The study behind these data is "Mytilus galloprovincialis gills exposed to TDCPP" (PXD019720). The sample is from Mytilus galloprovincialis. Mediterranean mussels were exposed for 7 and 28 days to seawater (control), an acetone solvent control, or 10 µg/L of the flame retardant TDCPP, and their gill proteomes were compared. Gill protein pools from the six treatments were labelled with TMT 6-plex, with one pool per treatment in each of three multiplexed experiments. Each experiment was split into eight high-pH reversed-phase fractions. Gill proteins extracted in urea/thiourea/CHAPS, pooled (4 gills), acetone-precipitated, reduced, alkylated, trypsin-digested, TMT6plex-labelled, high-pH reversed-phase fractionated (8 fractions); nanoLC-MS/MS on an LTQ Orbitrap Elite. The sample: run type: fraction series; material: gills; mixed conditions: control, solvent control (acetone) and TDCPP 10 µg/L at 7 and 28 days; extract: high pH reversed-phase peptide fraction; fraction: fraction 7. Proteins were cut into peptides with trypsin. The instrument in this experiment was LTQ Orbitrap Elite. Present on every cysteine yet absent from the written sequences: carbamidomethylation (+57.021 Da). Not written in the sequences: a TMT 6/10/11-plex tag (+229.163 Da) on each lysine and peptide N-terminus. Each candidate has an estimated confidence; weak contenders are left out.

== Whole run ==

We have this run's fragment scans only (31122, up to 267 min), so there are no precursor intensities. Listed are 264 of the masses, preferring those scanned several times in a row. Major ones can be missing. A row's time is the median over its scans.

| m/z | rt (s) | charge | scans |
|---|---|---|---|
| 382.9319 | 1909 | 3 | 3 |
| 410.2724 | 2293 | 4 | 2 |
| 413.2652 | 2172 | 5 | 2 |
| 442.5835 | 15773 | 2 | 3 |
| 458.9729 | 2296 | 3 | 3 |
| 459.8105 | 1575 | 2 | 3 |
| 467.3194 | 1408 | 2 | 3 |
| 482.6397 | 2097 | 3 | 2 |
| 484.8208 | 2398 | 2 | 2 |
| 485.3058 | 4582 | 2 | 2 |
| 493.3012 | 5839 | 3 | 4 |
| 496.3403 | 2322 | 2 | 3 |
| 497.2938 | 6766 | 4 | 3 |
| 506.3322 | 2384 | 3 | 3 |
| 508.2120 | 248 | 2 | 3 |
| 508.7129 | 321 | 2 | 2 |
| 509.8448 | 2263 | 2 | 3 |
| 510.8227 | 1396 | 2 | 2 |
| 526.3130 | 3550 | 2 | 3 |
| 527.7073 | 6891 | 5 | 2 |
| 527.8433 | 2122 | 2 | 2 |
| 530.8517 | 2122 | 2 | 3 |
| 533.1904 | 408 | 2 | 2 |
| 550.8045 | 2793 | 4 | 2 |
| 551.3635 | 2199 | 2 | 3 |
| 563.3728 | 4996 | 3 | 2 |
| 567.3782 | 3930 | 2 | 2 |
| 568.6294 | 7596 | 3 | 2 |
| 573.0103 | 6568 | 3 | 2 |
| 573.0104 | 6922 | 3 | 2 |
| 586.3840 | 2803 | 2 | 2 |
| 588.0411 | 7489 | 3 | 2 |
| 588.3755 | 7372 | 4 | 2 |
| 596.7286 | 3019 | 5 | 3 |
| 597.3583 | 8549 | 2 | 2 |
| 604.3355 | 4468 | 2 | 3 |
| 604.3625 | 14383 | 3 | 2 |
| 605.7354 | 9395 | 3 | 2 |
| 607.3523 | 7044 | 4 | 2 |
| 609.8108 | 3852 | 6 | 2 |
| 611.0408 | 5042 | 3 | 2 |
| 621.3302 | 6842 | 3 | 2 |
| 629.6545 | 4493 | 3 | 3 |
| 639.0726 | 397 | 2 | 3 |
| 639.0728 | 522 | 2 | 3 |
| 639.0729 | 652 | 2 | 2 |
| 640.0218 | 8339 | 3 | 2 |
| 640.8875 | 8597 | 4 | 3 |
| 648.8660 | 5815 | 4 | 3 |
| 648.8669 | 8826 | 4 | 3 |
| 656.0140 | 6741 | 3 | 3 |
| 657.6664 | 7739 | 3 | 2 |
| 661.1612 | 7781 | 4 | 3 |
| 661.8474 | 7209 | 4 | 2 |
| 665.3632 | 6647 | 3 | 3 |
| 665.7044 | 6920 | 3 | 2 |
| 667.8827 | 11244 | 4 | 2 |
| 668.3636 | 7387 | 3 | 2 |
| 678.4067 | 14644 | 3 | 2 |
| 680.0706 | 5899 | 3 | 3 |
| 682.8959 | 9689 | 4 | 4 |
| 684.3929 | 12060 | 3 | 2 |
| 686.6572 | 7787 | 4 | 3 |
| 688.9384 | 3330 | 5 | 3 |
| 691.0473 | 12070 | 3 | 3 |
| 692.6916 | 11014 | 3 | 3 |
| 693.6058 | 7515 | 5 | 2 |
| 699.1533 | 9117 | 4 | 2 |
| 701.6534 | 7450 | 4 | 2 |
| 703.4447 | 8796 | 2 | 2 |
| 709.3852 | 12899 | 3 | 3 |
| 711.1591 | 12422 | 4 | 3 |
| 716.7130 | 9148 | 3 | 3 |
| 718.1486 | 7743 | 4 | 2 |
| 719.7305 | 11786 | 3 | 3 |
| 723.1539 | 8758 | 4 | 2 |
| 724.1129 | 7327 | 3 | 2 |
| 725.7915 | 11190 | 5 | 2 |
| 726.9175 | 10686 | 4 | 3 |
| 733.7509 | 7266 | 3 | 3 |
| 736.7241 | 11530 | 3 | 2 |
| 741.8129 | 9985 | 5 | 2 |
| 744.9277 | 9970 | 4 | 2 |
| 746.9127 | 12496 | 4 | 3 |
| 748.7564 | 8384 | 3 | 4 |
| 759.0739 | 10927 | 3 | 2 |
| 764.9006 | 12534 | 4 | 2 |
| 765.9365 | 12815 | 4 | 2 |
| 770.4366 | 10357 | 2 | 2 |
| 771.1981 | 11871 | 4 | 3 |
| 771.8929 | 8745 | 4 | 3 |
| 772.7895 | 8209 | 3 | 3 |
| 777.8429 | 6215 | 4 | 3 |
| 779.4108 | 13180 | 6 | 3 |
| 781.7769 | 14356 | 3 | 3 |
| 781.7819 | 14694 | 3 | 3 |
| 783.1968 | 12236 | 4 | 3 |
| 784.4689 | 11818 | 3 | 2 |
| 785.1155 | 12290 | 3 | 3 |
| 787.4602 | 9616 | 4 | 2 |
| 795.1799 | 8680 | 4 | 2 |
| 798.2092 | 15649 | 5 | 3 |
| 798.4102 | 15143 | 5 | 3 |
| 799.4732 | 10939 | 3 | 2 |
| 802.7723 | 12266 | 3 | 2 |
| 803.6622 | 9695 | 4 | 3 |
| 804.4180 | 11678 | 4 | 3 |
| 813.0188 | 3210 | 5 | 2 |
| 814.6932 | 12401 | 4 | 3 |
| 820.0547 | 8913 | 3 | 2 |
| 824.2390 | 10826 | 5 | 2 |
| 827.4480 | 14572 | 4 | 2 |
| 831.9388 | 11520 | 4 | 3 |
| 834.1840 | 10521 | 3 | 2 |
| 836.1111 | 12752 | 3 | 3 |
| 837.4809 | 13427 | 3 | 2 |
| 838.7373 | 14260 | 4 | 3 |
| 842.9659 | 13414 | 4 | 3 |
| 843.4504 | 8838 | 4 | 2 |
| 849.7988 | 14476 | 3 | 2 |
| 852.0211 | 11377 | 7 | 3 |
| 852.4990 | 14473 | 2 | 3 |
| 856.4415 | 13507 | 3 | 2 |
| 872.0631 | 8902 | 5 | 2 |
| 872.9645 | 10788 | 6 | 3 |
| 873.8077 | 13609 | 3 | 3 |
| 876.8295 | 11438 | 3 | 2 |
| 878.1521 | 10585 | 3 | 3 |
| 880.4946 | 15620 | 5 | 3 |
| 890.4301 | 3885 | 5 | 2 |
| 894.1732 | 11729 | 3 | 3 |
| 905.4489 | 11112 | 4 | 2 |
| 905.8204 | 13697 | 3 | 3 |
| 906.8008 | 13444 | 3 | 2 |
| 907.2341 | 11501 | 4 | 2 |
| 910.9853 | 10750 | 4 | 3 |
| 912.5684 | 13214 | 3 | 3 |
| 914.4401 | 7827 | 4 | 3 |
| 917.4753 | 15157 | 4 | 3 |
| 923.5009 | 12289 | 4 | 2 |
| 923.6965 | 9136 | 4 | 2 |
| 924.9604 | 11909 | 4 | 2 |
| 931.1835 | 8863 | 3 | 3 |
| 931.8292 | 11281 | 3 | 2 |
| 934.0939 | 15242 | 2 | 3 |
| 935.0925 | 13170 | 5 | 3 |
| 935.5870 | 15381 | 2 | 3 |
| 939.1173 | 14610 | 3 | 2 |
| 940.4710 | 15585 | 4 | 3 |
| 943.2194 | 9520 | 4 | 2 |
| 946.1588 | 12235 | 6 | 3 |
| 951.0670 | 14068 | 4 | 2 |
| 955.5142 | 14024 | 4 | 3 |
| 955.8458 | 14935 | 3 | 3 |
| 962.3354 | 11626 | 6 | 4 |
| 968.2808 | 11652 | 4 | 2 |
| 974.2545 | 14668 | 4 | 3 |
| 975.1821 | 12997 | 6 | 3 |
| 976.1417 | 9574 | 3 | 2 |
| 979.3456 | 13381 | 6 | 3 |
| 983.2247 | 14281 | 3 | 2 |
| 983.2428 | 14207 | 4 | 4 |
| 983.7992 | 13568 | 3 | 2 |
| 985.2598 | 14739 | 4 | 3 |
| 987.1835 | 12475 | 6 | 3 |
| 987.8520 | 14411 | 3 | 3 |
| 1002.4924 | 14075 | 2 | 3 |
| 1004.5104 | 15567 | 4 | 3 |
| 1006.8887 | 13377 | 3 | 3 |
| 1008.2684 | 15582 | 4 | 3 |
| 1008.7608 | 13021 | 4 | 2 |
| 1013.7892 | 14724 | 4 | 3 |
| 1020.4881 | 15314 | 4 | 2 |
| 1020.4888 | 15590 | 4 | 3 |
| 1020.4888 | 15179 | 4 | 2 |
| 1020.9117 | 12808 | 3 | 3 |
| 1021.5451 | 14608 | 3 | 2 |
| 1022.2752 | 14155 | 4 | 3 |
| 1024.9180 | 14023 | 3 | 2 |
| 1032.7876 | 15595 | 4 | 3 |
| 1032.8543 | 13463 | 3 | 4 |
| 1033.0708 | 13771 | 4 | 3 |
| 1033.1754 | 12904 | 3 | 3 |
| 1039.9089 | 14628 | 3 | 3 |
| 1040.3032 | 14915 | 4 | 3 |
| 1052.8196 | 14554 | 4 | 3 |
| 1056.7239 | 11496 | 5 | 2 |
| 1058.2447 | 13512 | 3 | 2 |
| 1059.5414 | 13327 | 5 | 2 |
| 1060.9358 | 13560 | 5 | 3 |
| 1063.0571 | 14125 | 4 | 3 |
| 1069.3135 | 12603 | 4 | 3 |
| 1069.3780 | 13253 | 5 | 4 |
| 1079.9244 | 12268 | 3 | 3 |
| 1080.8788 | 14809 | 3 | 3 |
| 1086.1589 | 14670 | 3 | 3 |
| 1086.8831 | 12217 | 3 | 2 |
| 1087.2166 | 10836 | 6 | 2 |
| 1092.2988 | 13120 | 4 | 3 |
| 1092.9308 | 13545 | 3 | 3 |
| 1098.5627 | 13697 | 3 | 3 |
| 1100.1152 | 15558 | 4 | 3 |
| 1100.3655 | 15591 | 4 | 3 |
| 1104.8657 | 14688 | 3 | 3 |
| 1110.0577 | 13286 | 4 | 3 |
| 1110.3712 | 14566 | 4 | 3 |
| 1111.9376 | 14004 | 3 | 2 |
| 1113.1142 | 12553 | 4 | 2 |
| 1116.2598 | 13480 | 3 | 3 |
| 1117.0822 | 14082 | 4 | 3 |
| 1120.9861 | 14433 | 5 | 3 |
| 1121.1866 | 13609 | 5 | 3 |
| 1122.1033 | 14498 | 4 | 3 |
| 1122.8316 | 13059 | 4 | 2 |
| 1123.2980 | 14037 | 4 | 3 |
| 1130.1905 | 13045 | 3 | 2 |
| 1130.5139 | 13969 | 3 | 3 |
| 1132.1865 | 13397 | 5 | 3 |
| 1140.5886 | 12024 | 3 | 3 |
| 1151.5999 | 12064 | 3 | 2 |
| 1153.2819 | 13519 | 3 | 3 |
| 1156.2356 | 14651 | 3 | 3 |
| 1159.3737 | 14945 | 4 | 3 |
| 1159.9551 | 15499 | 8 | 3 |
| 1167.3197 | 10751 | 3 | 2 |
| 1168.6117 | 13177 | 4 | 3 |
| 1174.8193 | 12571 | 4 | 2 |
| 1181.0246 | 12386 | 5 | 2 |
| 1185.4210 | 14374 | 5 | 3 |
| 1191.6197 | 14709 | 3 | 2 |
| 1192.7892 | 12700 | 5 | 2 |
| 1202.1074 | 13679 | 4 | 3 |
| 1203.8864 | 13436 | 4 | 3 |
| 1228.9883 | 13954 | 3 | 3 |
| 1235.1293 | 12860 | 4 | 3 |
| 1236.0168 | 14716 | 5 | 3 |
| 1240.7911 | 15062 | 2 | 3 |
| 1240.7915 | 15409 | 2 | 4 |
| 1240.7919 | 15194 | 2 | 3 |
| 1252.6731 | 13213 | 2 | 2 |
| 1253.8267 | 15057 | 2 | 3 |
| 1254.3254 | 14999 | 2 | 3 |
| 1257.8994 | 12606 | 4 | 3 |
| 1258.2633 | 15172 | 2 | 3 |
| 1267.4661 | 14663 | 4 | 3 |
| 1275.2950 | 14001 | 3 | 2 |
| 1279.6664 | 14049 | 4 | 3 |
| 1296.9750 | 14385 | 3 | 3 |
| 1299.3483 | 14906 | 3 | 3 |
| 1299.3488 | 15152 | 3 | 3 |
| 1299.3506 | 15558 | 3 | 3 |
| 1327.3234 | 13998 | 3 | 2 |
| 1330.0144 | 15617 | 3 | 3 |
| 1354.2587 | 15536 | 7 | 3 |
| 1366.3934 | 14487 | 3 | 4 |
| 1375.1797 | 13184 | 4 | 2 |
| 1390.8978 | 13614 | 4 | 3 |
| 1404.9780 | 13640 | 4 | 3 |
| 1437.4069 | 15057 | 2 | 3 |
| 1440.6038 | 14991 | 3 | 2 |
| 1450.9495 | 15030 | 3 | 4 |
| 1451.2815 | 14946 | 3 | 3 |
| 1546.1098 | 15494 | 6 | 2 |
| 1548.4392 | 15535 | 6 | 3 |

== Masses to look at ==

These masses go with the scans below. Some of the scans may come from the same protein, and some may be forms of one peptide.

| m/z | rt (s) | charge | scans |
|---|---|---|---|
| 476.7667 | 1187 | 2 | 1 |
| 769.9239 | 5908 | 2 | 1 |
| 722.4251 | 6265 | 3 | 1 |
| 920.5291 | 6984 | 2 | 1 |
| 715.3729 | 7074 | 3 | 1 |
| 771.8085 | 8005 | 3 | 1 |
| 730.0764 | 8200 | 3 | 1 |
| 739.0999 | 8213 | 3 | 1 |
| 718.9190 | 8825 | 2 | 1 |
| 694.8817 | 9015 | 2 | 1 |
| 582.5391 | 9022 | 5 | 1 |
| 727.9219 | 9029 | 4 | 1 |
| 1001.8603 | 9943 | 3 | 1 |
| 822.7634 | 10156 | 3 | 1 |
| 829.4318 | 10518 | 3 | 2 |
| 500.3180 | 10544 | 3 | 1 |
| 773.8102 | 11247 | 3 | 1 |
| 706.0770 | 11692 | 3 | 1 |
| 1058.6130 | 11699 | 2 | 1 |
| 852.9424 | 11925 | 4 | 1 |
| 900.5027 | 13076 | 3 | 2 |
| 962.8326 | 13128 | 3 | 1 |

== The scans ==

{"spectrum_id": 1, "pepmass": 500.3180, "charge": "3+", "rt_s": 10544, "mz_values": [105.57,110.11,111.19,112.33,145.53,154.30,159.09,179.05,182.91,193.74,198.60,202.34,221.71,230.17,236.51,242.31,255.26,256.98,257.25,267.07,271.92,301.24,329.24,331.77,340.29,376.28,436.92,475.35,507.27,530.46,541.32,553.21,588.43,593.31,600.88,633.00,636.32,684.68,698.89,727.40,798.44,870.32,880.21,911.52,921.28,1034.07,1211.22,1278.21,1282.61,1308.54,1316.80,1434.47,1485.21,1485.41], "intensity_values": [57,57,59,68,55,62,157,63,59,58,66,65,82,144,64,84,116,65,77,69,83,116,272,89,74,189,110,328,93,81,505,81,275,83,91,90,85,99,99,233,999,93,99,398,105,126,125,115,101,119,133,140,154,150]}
Likeliest peptide: VPDWAIIVK, almost certain
Source protein: Small ribosomal subunit protein eS19 (MGAL_10B044516, A0A8B6HL62)
Explained peaks:
y1 +K: 376.28
y2 +V: 475.35
y3 +I: 588.43
b1 +V: 329.24
b3 +PD: 541.32
b4 +W: 727.40
b5 +A: 798.44
b6 +I: 911.52
a1: 301.24
imm(W): 159.09
tag ion: 230.17

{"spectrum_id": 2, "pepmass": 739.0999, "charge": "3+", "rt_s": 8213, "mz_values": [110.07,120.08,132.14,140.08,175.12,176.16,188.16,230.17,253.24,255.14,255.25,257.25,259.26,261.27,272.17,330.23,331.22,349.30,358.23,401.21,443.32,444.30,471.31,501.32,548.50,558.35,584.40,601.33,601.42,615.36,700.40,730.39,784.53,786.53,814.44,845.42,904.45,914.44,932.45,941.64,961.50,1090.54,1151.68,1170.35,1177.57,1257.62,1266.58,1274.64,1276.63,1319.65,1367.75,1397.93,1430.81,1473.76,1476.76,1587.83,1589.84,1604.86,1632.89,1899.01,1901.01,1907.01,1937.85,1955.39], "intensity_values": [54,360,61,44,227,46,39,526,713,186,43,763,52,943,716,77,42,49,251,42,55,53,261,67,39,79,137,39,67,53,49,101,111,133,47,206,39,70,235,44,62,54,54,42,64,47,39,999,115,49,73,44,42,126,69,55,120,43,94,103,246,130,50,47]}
Likeliest peptide: QLIKPSEFNVSIEPR, almost certain
Source protein: Tripeptidyl-peptidase 2 (MGAL_10B047648, A0A8B6H8W7)
Explained peaks:
y1 +R: 175.12
y2 +P: 272.17
y3 +E: 401.21
y5 +SI: 601.33
y6 +V: 700.40
y7 +N: 814.44
y8 +F: 961.50
y9 +E: 1090.54
y10 +S: 1177.57
y11 +P: 1274.64
b1 +Q: 358.23
b2 +L: 471.31
b3 +I: 584.40
b4 +K: 941.64
y2-NH3: 255.14
y11-NH3: 1257.62
a1: 330.23
a2: 443.32
imm(F): 120.08
tag ion: 230.17

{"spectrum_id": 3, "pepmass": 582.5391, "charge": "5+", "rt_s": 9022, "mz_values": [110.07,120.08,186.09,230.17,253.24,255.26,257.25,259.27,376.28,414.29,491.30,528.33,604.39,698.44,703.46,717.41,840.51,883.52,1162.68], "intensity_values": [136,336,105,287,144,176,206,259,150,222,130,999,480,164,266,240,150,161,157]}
Likeliest peptide: ALNLGQGFPDFKPPQHVIDK, almost certain
Source protein: Kynurenine---oxoglutarate transaminase / cysteine-S-conjugate beta-lyase / glutamine (MGAL_10B066677, A0A8B6CIR3)
Explained peaks:
y1 +K: 376.28
y2 +D: 491.30
y3 +I: 604.39
y4 +V: 703.46
y5 +H: 840.51
y8 +PPQ: 1162.68
b2 +AL: 414.29
b3 +N: 528.33
b5 +LG: 698.44
b7 +QG: 883.52
int(GQ): 186.09
int(PDFK): 717.41
imm(H): 110.07
imm(F): 120.08
tag ion: 230.17

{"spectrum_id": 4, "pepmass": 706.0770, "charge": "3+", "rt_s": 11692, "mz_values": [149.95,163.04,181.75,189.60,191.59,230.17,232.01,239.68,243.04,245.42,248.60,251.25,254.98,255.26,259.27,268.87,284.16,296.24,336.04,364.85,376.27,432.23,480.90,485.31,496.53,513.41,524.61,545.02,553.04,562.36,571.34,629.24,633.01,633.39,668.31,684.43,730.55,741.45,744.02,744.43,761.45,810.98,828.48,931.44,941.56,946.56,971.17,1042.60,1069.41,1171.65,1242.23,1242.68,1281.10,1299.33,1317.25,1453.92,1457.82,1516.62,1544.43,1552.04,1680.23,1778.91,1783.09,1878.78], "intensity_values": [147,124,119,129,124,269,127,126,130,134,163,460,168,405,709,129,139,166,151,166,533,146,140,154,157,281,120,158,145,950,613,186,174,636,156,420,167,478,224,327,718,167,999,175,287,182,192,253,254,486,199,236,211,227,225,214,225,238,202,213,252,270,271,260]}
Likeliest peptide: VNQIGSITEAIQAWK, almost certain
Source protein: Enolase (MGAL_10B060766, A0A8B6C2P9)
Explained peaks:
y1 +K: 376.27
y2 +W: 562.36
y3 +A: 633.39
y4 +Q: 761.45
b3 +VNQ: 571.34
b4 +I: 684.43
b5 +G: 741.45
b6 +S: 828.48
b7 +I: 941.56
b8 +T: 1042.60
b9 +E: 1171.65
b10 +A: 1242.68
y4-NH3: 744.43
tag ion: 230.17

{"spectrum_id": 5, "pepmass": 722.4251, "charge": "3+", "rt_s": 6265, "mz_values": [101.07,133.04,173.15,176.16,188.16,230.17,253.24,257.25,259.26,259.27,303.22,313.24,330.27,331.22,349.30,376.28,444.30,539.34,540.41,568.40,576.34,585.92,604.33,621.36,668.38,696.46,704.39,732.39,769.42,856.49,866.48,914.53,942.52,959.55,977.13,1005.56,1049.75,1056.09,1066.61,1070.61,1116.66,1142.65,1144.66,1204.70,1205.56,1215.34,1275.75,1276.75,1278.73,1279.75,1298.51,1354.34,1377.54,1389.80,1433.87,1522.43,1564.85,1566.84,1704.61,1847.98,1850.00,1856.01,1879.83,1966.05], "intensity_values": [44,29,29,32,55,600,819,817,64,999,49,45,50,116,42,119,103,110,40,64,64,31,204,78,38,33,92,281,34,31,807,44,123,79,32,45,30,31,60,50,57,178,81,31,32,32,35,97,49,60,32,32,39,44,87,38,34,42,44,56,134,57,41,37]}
Likeliest peptide: TLCQPLKPTEYK, almost certain
Source protein: Tripeptidyl-peptidase 2 (MGAL_10B047648, A0A8B6H8W7)
Explained peaks:
y1 +K: 376.28
y2 +Y: 539.34
y3 +E: 668.38
y4 +T: 769.42
y5 +P: 866.48
y8 +PLK: 1433.87
b1 +T: 331.22
b2 +L: 444.30
b3 +C: 604.33
b4 +Q: 732.39
b6 +PL: 942.52
a1: 303.22
a3: 576.34
a4: 704.39
a6: 914.53
int(PLK): 568.40
int(QPLK): 696.46
imm(Q): 101.07
imm(C(cam)): 133.04
tag ion: 230.17

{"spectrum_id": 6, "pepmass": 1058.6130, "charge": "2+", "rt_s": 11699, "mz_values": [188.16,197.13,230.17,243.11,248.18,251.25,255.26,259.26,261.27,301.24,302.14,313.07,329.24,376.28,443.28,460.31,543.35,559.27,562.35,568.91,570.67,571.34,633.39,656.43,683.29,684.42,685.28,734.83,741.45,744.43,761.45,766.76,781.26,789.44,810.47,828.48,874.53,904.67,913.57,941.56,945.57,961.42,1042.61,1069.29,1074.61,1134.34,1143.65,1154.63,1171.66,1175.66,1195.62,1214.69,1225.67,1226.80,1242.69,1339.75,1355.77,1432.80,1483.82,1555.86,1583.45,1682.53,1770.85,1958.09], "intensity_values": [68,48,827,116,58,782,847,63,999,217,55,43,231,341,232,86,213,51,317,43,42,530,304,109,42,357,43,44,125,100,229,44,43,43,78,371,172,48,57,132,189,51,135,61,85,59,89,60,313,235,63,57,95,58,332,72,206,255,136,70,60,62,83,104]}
The same neutral mass as scan 4, at another charge and at about the same time. Recurring here: that scan's b7, b8, b9, b10, y1, y2, y3 and y4.
Likeliest peptide: VNQIGSITEAIQAWK, almost certain
Source protein: Enolase (MGAL_10B060766, A0A8B6C2P9)
Explained peaks:
y1 +K: 376.28
y2 +W: 562.35
y3 +A: 633.39
y4 +Q: 761.45
y5 +I: 874.53
y6 +A: 945.57
y7 +E: 1074.61
y8 +T: 1175.66
y11 +GSI: 1432.80
b1 +V: 329.24
b2 +N: 443.28
b3 +Q: 571.34
b4 +I: 684.42
b5 +G: 741.45
b6 +S: 828.48
b7 +I: 941.56
b8 +T: 1042.61
b9 +E: 1171.66
b10 +A: 1242.69
b11 +I: 1355.77
b12 +Q: 1483.82
y4-NH3: 744.43
b6-H2O: 810.47
b9-NH3: 1154.63
b10-NH3: 1225.67
a1: 301.24
a3: 543.35
a4: 656.43
a7: 913.57
a10: 1214.69
int(NQ): 243.11
int(TEA): 302.14
tag ion: 230.17

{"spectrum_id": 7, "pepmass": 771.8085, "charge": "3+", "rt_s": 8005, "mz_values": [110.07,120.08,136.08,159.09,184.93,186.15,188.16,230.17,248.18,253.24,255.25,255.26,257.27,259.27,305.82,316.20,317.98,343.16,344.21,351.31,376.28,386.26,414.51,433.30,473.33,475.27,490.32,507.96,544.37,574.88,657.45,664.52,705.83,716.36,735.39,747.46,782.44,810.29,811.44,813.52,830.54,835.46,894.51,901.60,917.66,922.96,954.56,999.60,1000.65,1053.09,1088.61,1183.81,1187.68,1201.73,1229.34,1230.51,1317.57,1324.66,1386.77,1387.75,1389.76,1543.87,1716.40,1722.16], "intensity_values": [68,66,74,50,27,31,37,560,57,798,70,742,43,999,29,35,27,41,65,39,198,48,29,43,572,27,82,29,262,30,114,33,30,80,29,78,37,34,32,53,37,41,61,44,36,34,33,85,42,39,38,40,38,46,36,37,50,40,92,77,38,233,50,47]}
Likeliest peptide: GVSKAVSNINDIIAPK, almost certain
Source protein: Enolase (MGAL_10B060766, A0A8B6C2P9)
Explained peaks:
y1 +K: 376.28
y2 +P: 473.33
y3 +A: 544.37
y4 +I: 657.45
y7 +NDI: 999.60
b2 +GV: 386.26
b4 +SK: 830.54
b5 +A: 901.60
b6 +V: 1000.65
b8 +SN: 1201.73
b11 +IND: 1543.87
b4-NH3: 813.52
int(IND): 343.16
tag ion: 230.17

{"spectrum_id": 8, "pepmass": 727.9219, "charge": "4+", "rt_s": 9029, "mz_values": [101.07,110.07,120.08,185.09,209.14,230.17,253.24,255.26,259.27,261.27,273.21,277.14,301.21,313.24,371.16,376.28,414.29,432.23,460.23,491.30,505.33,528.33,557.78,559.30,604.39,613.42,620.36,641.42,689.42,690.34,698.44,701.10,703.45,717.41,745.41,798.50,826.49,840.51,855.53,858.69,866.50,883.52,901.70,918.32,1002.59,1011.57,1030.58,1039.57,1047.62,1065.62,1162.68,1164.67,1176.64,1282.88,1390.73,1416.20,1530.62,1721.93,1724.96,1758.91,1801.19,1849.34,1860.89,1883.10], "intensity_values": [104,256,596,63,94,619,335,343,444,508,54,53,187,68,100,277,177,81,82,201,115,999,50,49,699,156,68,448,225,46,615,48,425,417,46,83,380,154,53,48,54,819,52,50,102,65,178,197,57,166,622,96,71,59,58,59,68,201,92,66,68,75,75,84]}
Same neutral mass as scan 3, at another charge and at about the same time. The peaks in common include scan 3's b5, b7, y1, y2, y3, y4, y5 and y8.
Likeliest peptide: ALNLGQGFPDFKPPQHVIDK, almost certain
Source protein: Kynurenine---oxoglutarate transaminase / cysteine-S-conjugate beta-lyase / glutamine (MGAL_10B066677, A0A8B6CIR3)
Explained peaks:
y1 +K: 376.28
y2 +D: 491.30
y3 +I: 604.39
y4 +V: 703.45
y5 +H: 840.51
y7 +PQ: 1065.62
y8 +P: 1162.68
b1 +A: 301.21
b2 +L: 414.29
b3 +N: 528.33
b4 +L: 641.42
b5 +G: 698.44
b6 +Q: 826.49
b7 +G: 883.52
b8 +F: 1030.58
y7-H2O: 1047.62
b7-NH3: 866.50
a1: 273.21
a4: 613.42
a6: 798.50
a7: 855.53
a8: 1002.59
int(PPQH): 460.23
int(FK): 505.33
int(PPQHV): 559.30
int(DFK): 620.36
int(PDFK): 717.41
imm(Q): 101.07
imm(H): 110.07
imm(F): 120.08
tag ion: 230.17

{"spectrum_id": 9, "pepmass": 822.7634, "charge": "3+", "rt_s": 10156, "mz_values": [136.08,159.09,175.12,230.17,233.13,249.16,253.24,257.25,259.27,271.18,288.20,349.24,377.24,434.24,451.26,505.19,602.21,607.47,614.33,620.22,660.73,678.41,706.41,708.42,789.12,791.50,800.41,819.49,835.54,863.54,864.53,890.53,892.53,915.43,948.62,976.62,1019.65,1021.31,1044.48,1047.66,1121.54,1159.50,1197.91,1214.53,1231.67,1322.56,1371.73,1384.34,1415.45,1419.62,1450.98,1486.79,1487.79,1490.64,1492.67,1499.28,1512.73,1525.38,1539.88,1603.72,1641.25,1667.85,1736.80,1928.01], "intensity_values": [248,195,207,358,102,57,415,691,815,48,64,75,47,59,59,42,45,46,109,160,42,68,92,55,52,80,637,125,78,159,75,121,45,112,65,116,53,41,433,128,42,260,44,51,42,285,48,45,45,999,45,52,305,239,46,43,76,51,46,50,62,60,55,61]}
Likeliest peptide: FKELAPYDEDWYYIR, almost certain
Source protein: Small ribosomal subunit protein eS19 (MGAL_10B044516, A0A8B6HL62)
Explained peaks:
y1 +R: 175.12
y2 +I: 288.20
y3 +Y: 451.26
y4 +Y: 614.33
y5 +W: 800.41
y6 +D: 915.43
y7 +E: 1044.48
y8 +D: 1159.50
y9 +Y: 1322.56
y10 +P: 1419.62
y11 +A: 1490.64
y12 +L: 1603.72
b1 +F: 377.24
b3 +KE: 863.54
b4 +L: 976.62
b5 +A: 1047.66
y2-NH3: 271.18
y3-NH3: 434.24
a1: 349.24
a3: 835.54
a4: 948.62
int(PYDE): 505.19
int(PYDED): 620.22
imm(Y): 136.08
imm(W): 159.09
tag ion: 230.17

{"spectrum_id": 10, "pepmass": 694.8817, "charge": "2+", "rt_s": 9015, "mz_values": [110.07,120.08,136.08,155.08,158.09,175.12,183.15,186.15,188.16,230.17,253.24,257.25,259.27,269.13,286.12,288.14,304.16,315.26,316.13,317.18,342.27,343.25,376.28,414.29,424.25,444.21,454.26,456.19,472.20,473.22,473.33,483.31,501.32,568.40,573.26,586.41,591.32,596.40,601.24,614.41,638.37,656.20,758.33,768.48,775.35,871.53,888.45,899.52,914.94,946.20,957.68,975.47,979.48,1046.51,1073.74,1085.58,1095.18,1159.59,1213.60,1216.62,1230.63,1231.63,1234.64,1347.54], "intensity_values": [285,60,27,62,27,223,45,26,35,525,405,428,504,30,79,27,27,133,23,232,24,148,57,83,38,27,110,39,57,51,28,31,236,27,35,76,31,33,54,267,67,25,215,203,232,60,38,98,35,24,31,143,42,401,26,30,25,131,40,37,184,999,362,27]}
Likeliest peptide: IASLPGMWER, almost certain
Source protein: Kynurenine---oxoglutarate transaminase / cysteine-S-conjugate beta-lyase / glutamine (MGAL_10B066677, A0A8B6CIR3)
Explained peaks:
y1 +R: 175.12
y2 +E: 304.16
y6: 775.35
y7 +L: 888.45
y8 +S: 975.47
y9 +A: 1046.51
b1 +I: 343.25
b2 +A: 414.29
b3 +S: 501.32
b4 +L: 614.41
b6 +PG: 768.48
b7 +M: 899.52
y1-NH3: 158.09
y3-NH3: 473.22
y6-NH3: 758.33
b3-H2O: 483.31
b4-H2O: 596.40
a1: 315.26
a3: 473.33
a4: 586.41
a7: 871.53
int(PGM): 286.12
int(PGMW): 472.20
int(PGMWE): 601.24
tag ion: 230.17

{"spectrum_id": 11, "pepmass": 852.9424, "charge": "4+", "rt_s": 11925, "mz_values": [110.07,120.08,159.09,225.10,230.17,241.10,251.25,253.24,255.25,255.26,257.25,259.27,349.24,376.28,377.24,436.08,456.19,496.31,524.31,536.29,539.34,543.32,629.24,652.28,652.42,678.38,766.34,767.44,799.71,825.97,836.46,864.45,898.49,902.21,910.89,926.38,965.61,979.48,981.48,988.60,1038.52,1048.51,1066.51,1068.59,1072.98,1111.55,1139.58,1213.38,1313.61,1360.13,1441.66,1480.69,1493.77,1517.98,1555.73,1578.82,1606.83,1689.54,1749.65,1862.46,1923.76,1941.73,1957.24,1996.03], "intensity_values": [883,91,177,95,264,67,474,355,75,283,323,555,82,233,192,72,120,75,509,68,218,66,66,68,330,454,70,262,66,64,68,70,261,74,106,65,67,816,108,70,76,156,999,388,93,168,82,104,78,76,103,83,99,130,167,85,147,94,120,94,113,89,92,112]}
Likeliest peptide: FFPGWDSHLQSDIRPNVDGIMDLYK, almost certain
Source protein: Amine oxidase domain-containing protein (MGAL_10B084711, A0A8B6G0D3)
Explained peaks:
y1 +K: 376.28
y2 +Y: 539.34
y3 +L: 652.42
y4 +D: 767.44
y5 +M: 898.49
y7 +GI: 1068.59
y11: 1493.77
b1 +F: 377.24
b2 +F: 524.31
b4 +PG: 678.38
b5 +W: 864.45
b6 +D: 979.48
b7 +S: 1066.51
y16-NH3²⁺: 1038.52
b7-H2O: 1048.51
a1: 349.24
a2: 496.31
a5: 836.46
int(SH): 225.10
int(PGWD): 456.19
imm(H): 110.07
imm(F): 120.08
imm(W): 159.09
tag ion: 230.17

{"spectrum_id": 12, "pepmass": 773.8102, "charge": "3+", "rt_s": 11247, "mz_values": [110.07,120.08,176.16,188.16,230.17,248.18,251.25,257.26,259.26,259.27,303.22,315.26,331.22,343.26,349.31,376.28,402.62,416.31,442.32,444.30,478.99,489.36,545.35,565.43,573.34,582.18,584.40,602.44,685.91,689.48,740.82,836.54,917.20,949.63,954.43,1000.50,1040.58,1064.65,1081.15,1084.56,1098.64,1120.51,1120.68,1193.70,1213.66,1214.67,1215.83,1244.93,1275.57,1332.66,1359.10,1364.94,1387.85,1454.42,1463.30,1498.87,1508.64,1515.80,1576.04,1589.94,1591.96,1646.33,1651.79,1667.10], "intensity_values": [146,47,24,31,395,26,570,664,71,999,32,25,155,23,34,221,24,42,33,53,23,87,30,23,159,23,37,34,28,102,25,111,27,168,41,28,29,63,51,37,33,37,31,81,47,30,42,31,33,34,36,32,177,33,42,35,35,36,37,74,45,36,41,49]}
Likeliest peptide: TIEPVKEDLFSLIK, almost certain
Source protein: Amine oxidase domain-containing protein (MGAL_10B084711, A0A8B6G0D3)
Explained peaks:
y1 +K: 376.28
y2 +I: 489.36
y3 +L: 602.44
y4 +S: 689.48
y5 +F: 836.54
y6 +L: 949.63
y7 +D: 1064.65
y8 +E: 1193.70
b1 +T: 331.22
b2 +I: 444.30
b3 +E: 573.34
b8²⁺: 685.91
a1: 303.22
a2: 416.31
a3: 545.35
imm(F): 120.08
tag ion: 230.17

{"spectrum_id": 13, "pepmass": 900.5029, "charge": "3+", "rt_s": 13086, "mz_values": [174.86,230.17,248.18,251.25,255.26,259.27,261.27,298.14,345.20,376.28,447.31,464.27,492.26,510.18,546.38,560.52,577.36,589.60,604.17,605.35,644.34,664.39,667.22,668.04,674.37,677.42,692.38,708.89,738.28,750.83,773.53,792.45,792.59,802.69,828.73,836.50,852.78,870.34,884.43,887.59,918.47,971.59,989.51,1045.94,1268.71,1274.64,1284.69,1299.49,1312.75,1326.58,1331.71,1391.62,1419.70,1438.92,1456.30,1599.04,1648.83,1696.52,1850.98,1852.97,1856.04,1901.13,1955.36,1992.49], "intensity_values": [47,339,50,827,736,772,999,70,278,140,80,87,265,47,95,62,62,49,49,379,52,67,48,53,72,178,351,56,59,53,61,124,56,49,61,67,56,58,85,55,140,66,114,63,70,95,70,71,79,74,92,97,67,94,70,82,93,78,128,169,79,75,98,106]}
Likeliest peptide: DFLSPEALGDLYKDMVAK, almost certain
Source protein: Enolase (MGAL_10B060766, A0A8B6C2P9)
Explained peaks:
y1 +K: 376.28
y2 +A: 447.31
y3 +V: 546.38
y4 +M: 677.42
y5 +D: 792.45
y7 +YK: 1312.75
b1 +D: 345.20
b2 +F: 492.26
b3 +L: 605.35
b4 +S: 692.38
b6 +PE: 918.47
b7 +A: 989.51
b10 +LGD: 1274.64
b4-H2O: 674.37
a2: 464.27
a3: 577.36
a4: 664.39
int(PEA): 298.14
tag ion: 230.17

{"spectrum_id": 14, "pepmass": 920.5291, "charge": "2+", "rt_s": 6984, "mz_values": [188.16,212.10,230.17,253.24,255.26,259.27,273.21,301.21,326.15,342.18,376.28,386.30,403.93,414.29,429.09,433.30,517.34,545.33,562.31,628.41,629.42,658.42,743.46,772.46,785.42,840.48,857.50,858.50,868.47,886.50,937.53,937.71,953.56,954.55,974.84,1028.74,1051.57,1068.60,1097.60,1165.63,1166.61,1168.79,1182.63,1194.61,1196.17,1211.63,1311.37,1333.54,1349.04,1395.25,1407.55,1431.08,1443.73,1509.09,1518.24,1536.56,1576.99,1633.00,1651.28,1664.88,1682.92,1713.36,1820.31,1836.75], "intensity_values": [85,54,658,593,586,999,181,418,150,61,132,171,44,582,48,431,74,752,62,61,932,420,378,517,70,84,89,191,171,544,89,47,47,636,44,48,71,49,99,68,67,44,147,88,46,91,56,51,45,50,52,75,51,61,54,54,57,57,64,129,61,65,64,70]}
Likeliest peptide: AIMINNPNNPVGK, almost certain
Source protein: Kynurenine---oxoglutarate transaminase / cysteine-S-conjugate beta-lyase / glutamine (MGAL_10B066677, A0A8B6CIR3)
Explained peaks:
y1 +K: 376.28
y2 +G: 433.30
y4 +PV: 629.42
y5 +N: 743.46
y6 +N: 857.50
y7 +P: 954.55
y8 +N: 1068.60
y9 +N: 1182.63
b1 +A: 301.21
b2 +I: 414.29
b3 +M: 545.33
b4 +I: 658.42
b5 +N: 772.46
b6 +N: 886.50
b8 +PN: 1097.60
b9 +N: 1211.63
y6-NH3: 840.48
y7-NH3: 937.53
y8-NH3: 1051.57
b9-NH3: 1194.61
a1: 273.21
a2: 386.30
a3: 517.34
a6: 858.50
int(NP): 212.10
int(NNP): 326.15
int(INN): 342.18
tag ion: 230.17

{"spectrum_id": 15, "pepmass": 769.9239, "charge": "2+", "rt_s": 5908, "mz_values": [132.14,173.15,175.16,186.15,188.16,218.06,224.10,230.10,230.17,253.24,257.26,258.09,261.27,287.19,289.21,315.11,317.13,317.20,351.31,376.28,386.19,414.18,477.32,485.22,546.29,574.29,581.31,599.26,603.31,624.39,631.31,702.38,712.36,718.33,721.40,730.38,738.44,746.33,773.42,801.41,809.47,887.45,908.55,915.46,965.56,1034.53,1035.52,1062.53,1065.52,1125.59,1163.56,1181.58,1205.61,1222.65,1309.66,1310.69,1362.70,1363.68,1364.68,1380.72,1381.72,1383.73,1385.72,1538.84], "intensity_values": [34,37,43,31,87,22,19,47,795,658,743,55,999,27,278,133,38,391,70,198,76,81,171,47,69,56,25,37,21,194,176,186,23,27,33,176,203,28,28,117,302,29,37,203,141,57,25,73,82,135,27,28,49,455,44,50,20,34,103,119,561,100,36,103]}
Likeliest peptide: SPCGVANFTK, almost certain
Source protein: Small ribosomal subunit protein eS19 (MGAL_10B044516, A0A8B6HL62)
Explained peaks:
y1 +K: 376.28
y2 +T: 477.32
y3 +F: 624.39
y4 +N: 738.44
y5 +A: 809.47
y6 +V: 908.55
y7 +G: 965.56
y8 +C: 1125.59
y9 +P: 1222.65
b1 +S: 317.20
b3 +PC: 574.29
b4 +G: 631.31
b5 +V: 730.38
b6 +A: 801.41
b7 +N: 915.46
b8 +F: 1062.53
y4-NH3: 721.40
y9-NH3: 1205.61
y9-NH3²⁺: 603.31
b5-H2O: 712.36
a1: 289.21
a3: 546.29
a5: 702.38
a6: 773.42
a8: 1034.53
precursor: 1538.84
int(PCG): 315.11
int(CGV): 317.13
int(PCGV): 414.18
int(PCGVA): 485.22
int(PCGVAN): 599.26
tag ion: 230.17

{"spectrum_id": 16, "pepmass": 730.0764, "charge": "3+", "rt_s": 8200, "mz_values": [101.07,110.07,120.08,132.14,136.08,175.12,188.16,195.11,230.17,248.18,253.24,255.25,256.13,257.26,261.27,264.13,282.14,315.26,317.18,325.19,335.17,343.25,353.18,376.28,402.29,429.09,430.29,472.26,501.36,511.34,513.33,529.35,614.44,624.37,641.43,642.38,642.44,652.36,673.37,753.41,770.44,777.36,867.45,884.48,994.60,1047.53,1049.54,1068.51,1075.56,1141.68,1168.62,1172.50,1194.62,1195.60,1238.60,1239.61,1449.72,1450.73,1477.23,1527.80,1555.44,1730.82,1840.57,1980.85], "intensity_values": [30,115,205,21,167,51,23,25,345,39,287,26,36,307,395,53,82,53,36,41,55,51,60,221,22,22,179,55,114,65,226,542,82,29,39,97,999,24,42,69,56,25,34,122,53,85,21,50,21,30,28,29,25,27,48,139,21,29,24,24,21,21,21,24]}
Likeliest peptide: LSVIPPSAFYNQEHK, almost certain
Source protein: Kynurenine---oxoglutarate transaminase / cysteine-S-conjugate beta-lyase / glutamine (MGAL_10B066677, A0A8B6CIR3)
Explained peaks:
y1 +K: 376.28
y2 +H: 513.33
y3 +E: 642.38
y4 +Q: 770.44
y5 +N: 884.48
y6 +Y: 1047.53
y7 +F: 1194.62
b1 +L: 343.25
b2 +S: 430.29
b3 +V: 529.35
b4 +I: 642.44
b8: 994.60
b9 +F: 1141.68
y3-H2O: 624.37
y4-NH3: 753.41
y5-NH3: 867.45
b3-H2O: 511.34
a1: 315.26
a2: 402.29
a3: 501.36
a4: 614.44
int(PP): 195.11
int(PSA): 256.13
int(PPS-H2O): 264.13
int(PPS): 282.14
int(PPSA): 353.18
imm(Q): 101.07
imm(H): 110.07
imm(F): 120.08
imm(Y): 136.08
tag ion: 230.17

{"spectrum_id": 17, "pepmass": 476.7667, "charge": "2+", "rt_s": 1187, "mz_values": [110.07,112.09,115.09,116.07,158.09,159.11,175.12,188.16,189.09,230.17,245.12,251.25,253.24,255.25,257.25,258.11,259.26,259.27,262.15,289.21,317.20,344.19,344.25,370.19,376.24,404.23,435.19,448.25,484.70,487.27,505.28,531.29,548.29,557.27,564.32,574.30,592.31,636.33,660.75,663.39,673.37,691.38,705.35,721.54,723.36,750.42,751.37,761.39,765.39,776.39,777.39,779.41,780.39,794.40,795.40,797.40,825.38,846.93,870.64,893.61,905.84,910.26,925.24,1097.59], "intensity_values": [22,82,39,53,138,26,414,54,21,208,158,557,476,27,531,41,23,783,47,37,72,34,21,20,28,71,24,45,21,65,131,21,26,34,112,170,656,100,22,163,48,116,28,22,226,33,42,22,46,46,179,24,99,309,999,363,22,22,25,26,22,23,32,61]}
Likeliest peptide: SSTSVSR, almost certain
Source protein: Small ribosomal subunit protein eS19 (MGAL_10B044516, A0A8B6HL62)
Explained peaks:
y1 +R: 175.12
y2 +S: 262.15
y4 +SV: 448.25
y6 +ST: 636.33
b1 +S: 317.20
b2 +S: 404.23
b3 +T: 505.28
b4 +S: 592.31
b5 +V: 691.38
y1-NH3: 158.09
y2-NH3: 245.12
y3-NH3: 344.19
y5-H2O: 531.29
b3-H2O: 487.27
b4-H2O: 574.30
b5-H2O: 673.37
a1: 289.21
a2: 376.24
a4: 564.32
a5: 663.39
imm(R-NH3): 112.09
tag ion: 230.17

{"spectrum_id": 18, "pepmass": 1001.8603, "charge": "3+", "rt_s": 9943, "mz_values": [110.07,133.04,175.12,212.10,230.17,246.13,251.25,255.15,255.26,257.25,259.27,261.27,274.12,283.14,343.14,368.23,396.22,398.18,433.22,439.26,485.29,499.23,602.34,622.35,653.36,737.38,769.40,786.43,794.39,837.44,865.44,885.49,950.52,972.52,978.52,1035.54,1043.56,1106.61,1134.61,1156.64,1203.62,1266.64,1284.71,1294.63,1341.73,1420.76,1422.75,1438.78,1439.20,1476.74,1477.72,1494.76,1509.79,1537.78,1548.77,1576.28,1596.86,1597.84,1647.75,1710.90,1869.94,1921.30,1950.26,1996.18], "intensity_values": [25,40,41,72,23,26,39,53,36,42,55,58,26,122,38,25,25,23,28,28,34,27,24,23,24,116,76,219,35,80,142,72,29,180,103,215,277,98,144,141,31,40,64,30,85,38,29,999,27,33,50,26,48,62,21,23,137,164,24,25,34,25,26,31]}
Likeliest peptide: GPTHDGALGVCISAPGGAIASVPNWTLR, almost certain
Source protein: Tripeptidyl-peptidase 2 (MGAL_10B047648, A0A8B6H8W7)
Explained peaks:
y1 +R: 175.12
y6: 786.43
y7 +V: 885.49
y8 +S: 972.52
y9 +A: 1043.56
y10 +I: 1156.64
y12 +GA: 1284.71
y13 +G: 1341.73
y14 +P: 1438.78
y16 +SA: 1596.86
y18 +CI: 1869.94
b3 +GPT: 485.29
b4 +H: 622.35
b5 +D: 737.38
b6 +G: 794.39
b7 +A: 865.44
b7²⁺: 433.22
b8 +L: 978.52
b9 +G: 1035.54
b10 +V: 1134.61
b11 +C: 1294.63
b13 +IS: 1494.76
y6-NH3: 769.40
y14-H2O: 1420.76
b13-H2O: 1476.74
a7: 837.44
a8: 950.52
a10: 1106.61
int(PN): 212.10
int(CI-CO): 246.13
int(CI): 274.12
int(APGG): 283.14
int(PGGAI): 396.22
int(PNW): 398.18
int(PNWT): 499.23
imm(H): 110.07
imm(C(cam)): 133.04
tag ion: 230.17

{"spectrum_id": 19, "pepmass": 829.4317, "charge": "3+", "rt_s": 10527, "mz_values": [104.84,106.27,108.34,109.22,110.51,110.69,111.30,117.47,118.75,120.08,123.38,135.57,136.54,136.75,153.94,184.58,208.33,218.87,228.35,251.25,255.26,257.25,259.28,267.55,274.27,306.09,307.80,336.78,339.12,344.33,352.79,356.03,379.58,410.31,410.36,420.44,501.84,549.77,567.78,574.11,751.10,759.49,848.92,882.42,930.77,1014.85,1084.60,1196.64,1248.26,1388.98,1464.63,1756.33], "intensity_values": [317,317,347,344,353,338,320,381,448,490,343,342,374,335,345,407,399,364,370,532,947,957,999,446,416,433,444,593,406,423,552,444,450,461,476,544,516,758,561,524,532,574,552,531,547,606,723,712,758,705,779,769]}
Likeliest peptide: not identified

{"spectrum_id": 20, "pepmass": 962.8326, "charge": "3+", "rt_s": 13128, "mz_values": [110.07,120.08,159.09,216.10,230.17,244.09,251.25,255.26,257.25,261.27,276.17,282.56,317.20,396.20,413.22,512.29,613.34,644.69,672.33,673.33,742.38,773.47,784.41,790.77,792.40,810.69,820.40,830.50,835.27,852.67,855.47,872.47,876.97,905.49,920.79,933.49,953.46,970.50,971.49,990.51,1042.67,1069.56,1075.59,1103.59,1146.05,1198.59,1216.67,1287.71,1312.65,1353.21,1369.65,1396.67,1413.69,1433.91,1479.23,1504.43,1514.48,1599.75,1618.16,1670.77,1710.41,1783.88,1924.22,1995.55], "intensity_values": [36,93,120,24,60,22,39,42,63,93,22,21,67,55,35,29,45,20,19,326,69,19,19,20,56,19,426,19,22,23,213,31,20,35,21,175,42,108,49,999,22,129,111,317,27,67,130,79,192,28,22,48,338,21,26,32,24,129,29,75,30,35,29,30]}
Likeliest peptide: SPGSDFLGILAWTNEVDLETVHTR, almost certain
Source protein: Uncharacterized protein (MGAL_10B077028, A0A8B6EEE8)
Explained peaks:
y2 +TR: 276.17
y3 +H: 413.22
y4 +V: 512.29
y5 +T: 613.34
y6 +E: 742.38
y7 +L: 855.47
y8 +D: 970.50
y9 +V: 1069.56
y10 +E: 1198.59
y11 +N: 1312.65
y12 +T: 1413.69
y15 +LAW: 1783.88
b1 +S: 317.20
b5: 673.33
b6 +F: 820.40
b7 +L: 933.49
b8 +G: 990.51
b9 +I: 1103.59
b10 +L: 1216.67
b11 +A: 1287.71
y3-NH3: 396.20
y8-NH3: 953.46
y12-NH3: 1396.67
a7: 905.49
a9: 1075.59
int(TN): 216.10
int(NE): 244.09
imm(H): 110.07
imm(F): 120.08
imm(W): 159.09
tag ion: 230.17

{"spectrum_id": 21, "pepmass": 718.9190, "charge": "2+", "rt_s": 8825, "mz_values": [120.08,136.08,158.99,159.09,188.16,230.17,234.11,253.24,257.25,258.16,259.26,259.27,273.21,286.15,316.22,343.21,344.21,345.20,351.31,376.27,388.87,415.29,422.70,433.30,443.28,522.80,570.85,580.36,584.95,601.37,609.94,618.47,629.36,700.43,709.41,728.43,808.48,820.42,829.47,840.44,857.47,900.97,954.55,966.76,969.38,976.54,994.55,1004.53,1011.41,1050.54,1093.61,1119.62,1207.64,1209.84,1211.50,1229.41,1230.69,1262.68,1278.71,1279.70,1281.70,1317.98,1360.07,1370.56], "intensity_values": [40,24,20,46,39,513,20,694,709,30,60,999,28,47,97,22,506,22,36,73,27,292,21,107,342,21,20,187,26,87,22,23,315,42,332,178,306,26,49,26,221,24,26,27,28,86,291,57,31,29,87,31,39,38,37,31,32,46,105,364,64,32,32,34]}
Likeliest peptide: NVWVEFGK, almost certain
Source protein: Kynurenine---oxoglutarate transaminase / cysteine-S-conjugate beta-lyase / glutamine (MGAL_10B066677, A0A8B6CIR3)
Explained peaks:
y1 +K: 376.27
y2 +G: 433.30
y3 +F: 580.36
y4 +E: 709.41
y5 +V: 808.48
y6 +W: 994.55
y7 +V: 1093.61
b1 +N: 344.21
b2 +V: 443.28
b3 +W: 629.36
b4 +V: 728.43
b5 +E: 857.47
y6-H2O: 976.54
b5-NH3: 840.44
a1: 316.22
a2: 415.29
a3: 601.37
a4: 700.43
a5: 829.47
int(VW-CO): 258.16
int(VW): 286.15
imm(F): 120.08
imm(W): 159.09
tag ion: 230.17

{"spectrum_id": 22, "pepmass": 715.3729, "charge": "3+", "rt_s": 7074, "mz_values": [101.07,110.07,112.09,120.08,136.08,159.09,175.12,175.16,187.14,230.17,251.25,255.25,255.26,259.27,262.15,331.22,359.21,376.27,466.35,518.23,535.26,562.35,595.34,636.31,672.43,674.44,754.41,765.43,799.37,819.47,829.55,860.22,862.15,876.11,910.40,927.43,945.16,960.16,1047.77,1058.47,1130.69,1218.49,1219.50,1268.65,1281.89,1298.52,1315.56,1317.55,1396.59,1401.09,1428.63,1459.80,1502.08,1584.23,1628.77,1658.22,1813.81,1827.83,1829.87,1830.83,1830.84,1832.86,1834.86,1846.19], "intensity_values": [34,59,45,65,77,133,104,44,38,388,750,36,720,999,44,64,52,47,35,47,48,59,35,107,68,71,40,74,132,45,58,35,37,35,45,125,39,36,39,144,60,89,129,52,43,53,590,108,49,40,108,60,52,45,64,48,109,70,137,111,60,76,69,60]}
Likeliest peptide: EKLPCMQYTWSSR, almost certain
Source protein: Tripeptidyl-peptidase 2 (MGAL_10B047648, A0A8B6H8W7)
Explained peaks:
y1 +R: 175.12
y2 +S: 262.15
y4 +WS: 535.26
y5 +T: 636.31
y6 +Y: 799.37
y7 +Q: 927.43
y8 +M: 1058.47
y9 +C: 1218.49
y10 +P: 1315.56
y11 +L: 1428.63
b1 +E: 359.21
b3 +KL: 829.55
y4-NH3: 518.23
y7-NH3: 910.40
y10-NH3: 1298.52
a1: 331.22
imm(Q): 101.07
imm(R-NH3): 112.09
imm(Y): 136.08
imm(W): 159.09
tag ion: 230.17
y9 isotope: 1219.50

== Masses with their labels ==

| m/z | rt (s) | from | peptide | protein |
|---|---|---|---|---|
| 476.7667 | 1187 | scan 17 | SSTSVSR | Small ribosomal subunit protein eS19 (A0A8B6HL62) |
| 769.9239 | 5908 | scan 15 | SPCGVANFTK | Small ribosomal subunit protein eS19 (A0A8B6HL62) |
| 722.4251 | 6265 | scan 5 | TLCQPLKPTEYK | Tripeptidyl-peptidase 2 (A0A8B6H8W7) |
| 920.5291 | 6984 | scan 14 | AIMINNPNNPVGK | Kynurenine---oxoglutarate transaminase / cysteine-S-conjugate beta-lyase / glutamine (A0A8B6CIR3) |
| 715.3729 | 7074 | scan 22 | EKLPCMQYTWSSR | Tripeptidyl-peptidase 2 (A0A8B6H8W7) |
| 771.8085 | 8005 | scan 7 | GVSKAVSNINDIIAPK | Enolase (A0A8B6C2P9) |
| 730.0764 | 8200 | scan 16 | LSVIPPSAFYNQEHK | Kynurenine---oxoglutarate transaminase / cysteine-S-conjugate beta-lyase / glutamine (A0A8B6CIR3) |
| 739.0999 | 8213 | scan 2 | QLIKPSEFNVSIEPR | Tripeptidyl-peptidase 2 (A0A8B6H8W7) |
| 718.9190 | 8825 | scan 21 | NVWVEFGK | Kynurenine---oxoglutarate transaminase / cysteine-S-conjugate beta-lyase / glutamine (A0A8B6CIR3) |
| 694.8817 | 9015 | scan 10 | IASLPGMWER | Kynurenine---oxoglutarate transaminase / cysteine-S-conjugate beta-lyase / glutamine (A0A8B6CIR3) |
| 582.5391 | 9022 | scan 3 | ALNLGQGFPDFKPPQHVIDK | Kynurenine---oxoglutarate transaminase / cysteine-S-conjugate beta-lyase / glutamine (A0A8B6CIR3) |
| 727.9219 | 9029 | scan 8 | ALNLGQGFPDFKPPQHVIDK | Kynurenine---oxoglutarate transaminase / cysteine-S-conjugate beta-lyase / glutamine (A0A8B6CIR3) |
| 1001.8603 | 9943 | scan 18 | GPTHDGALGVCISAPGGAIASVPNWTLR | Tripeptidyl-peptidase 2 (A0A8B6H8W7) |
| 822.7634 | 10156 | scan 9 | FKELAPYDEDWYYIR | Small ribosomal subunit protein eS19 (A0A8B6HL62) |
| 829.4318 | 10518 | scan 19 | unassigned | - |
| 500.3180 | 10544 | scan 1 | VPDWAIIVK | Small ribosomal subunit protein eS19 (A0A8B6HL62) |
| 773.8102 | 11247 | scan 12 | TIEPVKEDLFSLIK | Amine oxidase domain-containing protein (A0A8B6G0D3) |
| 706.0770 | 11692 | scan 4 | VNQIGSITEAIQAWK | Enolase (A0A8B6C2P9) |
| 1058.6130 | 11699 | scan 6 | VNQIGSITEAIQAWK | Enolase (A0A8B6C2P9) |
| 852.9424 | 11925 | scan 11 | FFPGWDSHLQSDIRPNVDGIMDLYK | Amine oxidase domain-containing protein (A0A8B6G0D3) |
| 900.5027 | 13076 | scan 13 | DFLSPEALGDLYKDMVAK | Enolase (A0A8B6C2P9) |
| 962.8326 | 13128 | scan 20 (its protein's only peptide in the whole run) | SPGSDFLGILAWTNEVDLETVHTR | Uncharacterized protein (A0A8B6EEE8) (rests on one peptide) |

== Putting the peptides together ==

- Scans 1, 9, 15 and 17: 4 peptides of Small ribosomal subunit protein eS19 (MGAL_10B044516, A0A8B6HL62). These scans cover residues 29-37, 41-55, 67-76 and 94-100 of its 149 residues.
- Scans 2, 5, 18 and 22: 4 peptides of Tripeptidyl-peptidase 2 (MGAL_10B047648, A0A8B6H8W7). These scans cover residues 399-439, 541-555 and 797-808 of its 1266 residues.
- Scans 3, 8, 10, 14, 16 and 21: 5 peptides of Kynurenine---oxoglutarate transaminase / cysteine-S-conjugate beta-lyase / glutamine (MGAL_10B066677, A0A8B6CIR3). These scans cover residues 92-99, 106-125, 253-265, 305-314 and 451-465 of its 496 residues.
- Scans 4, 6, 7 and 13: 3 peptides of Enolase (MGAL_10B060766, A0A8B6C2P9). These scans cover residues 61-76, 270-287 and 345-359 of its 433 residues.
- Scans 11 and 12: 2 peptides of Amine oxidase domain-containing protein (MGAL_10B084711, A0A8B6G0D3). These scans cover residues 206-230 and 232-245 of its 583 residues.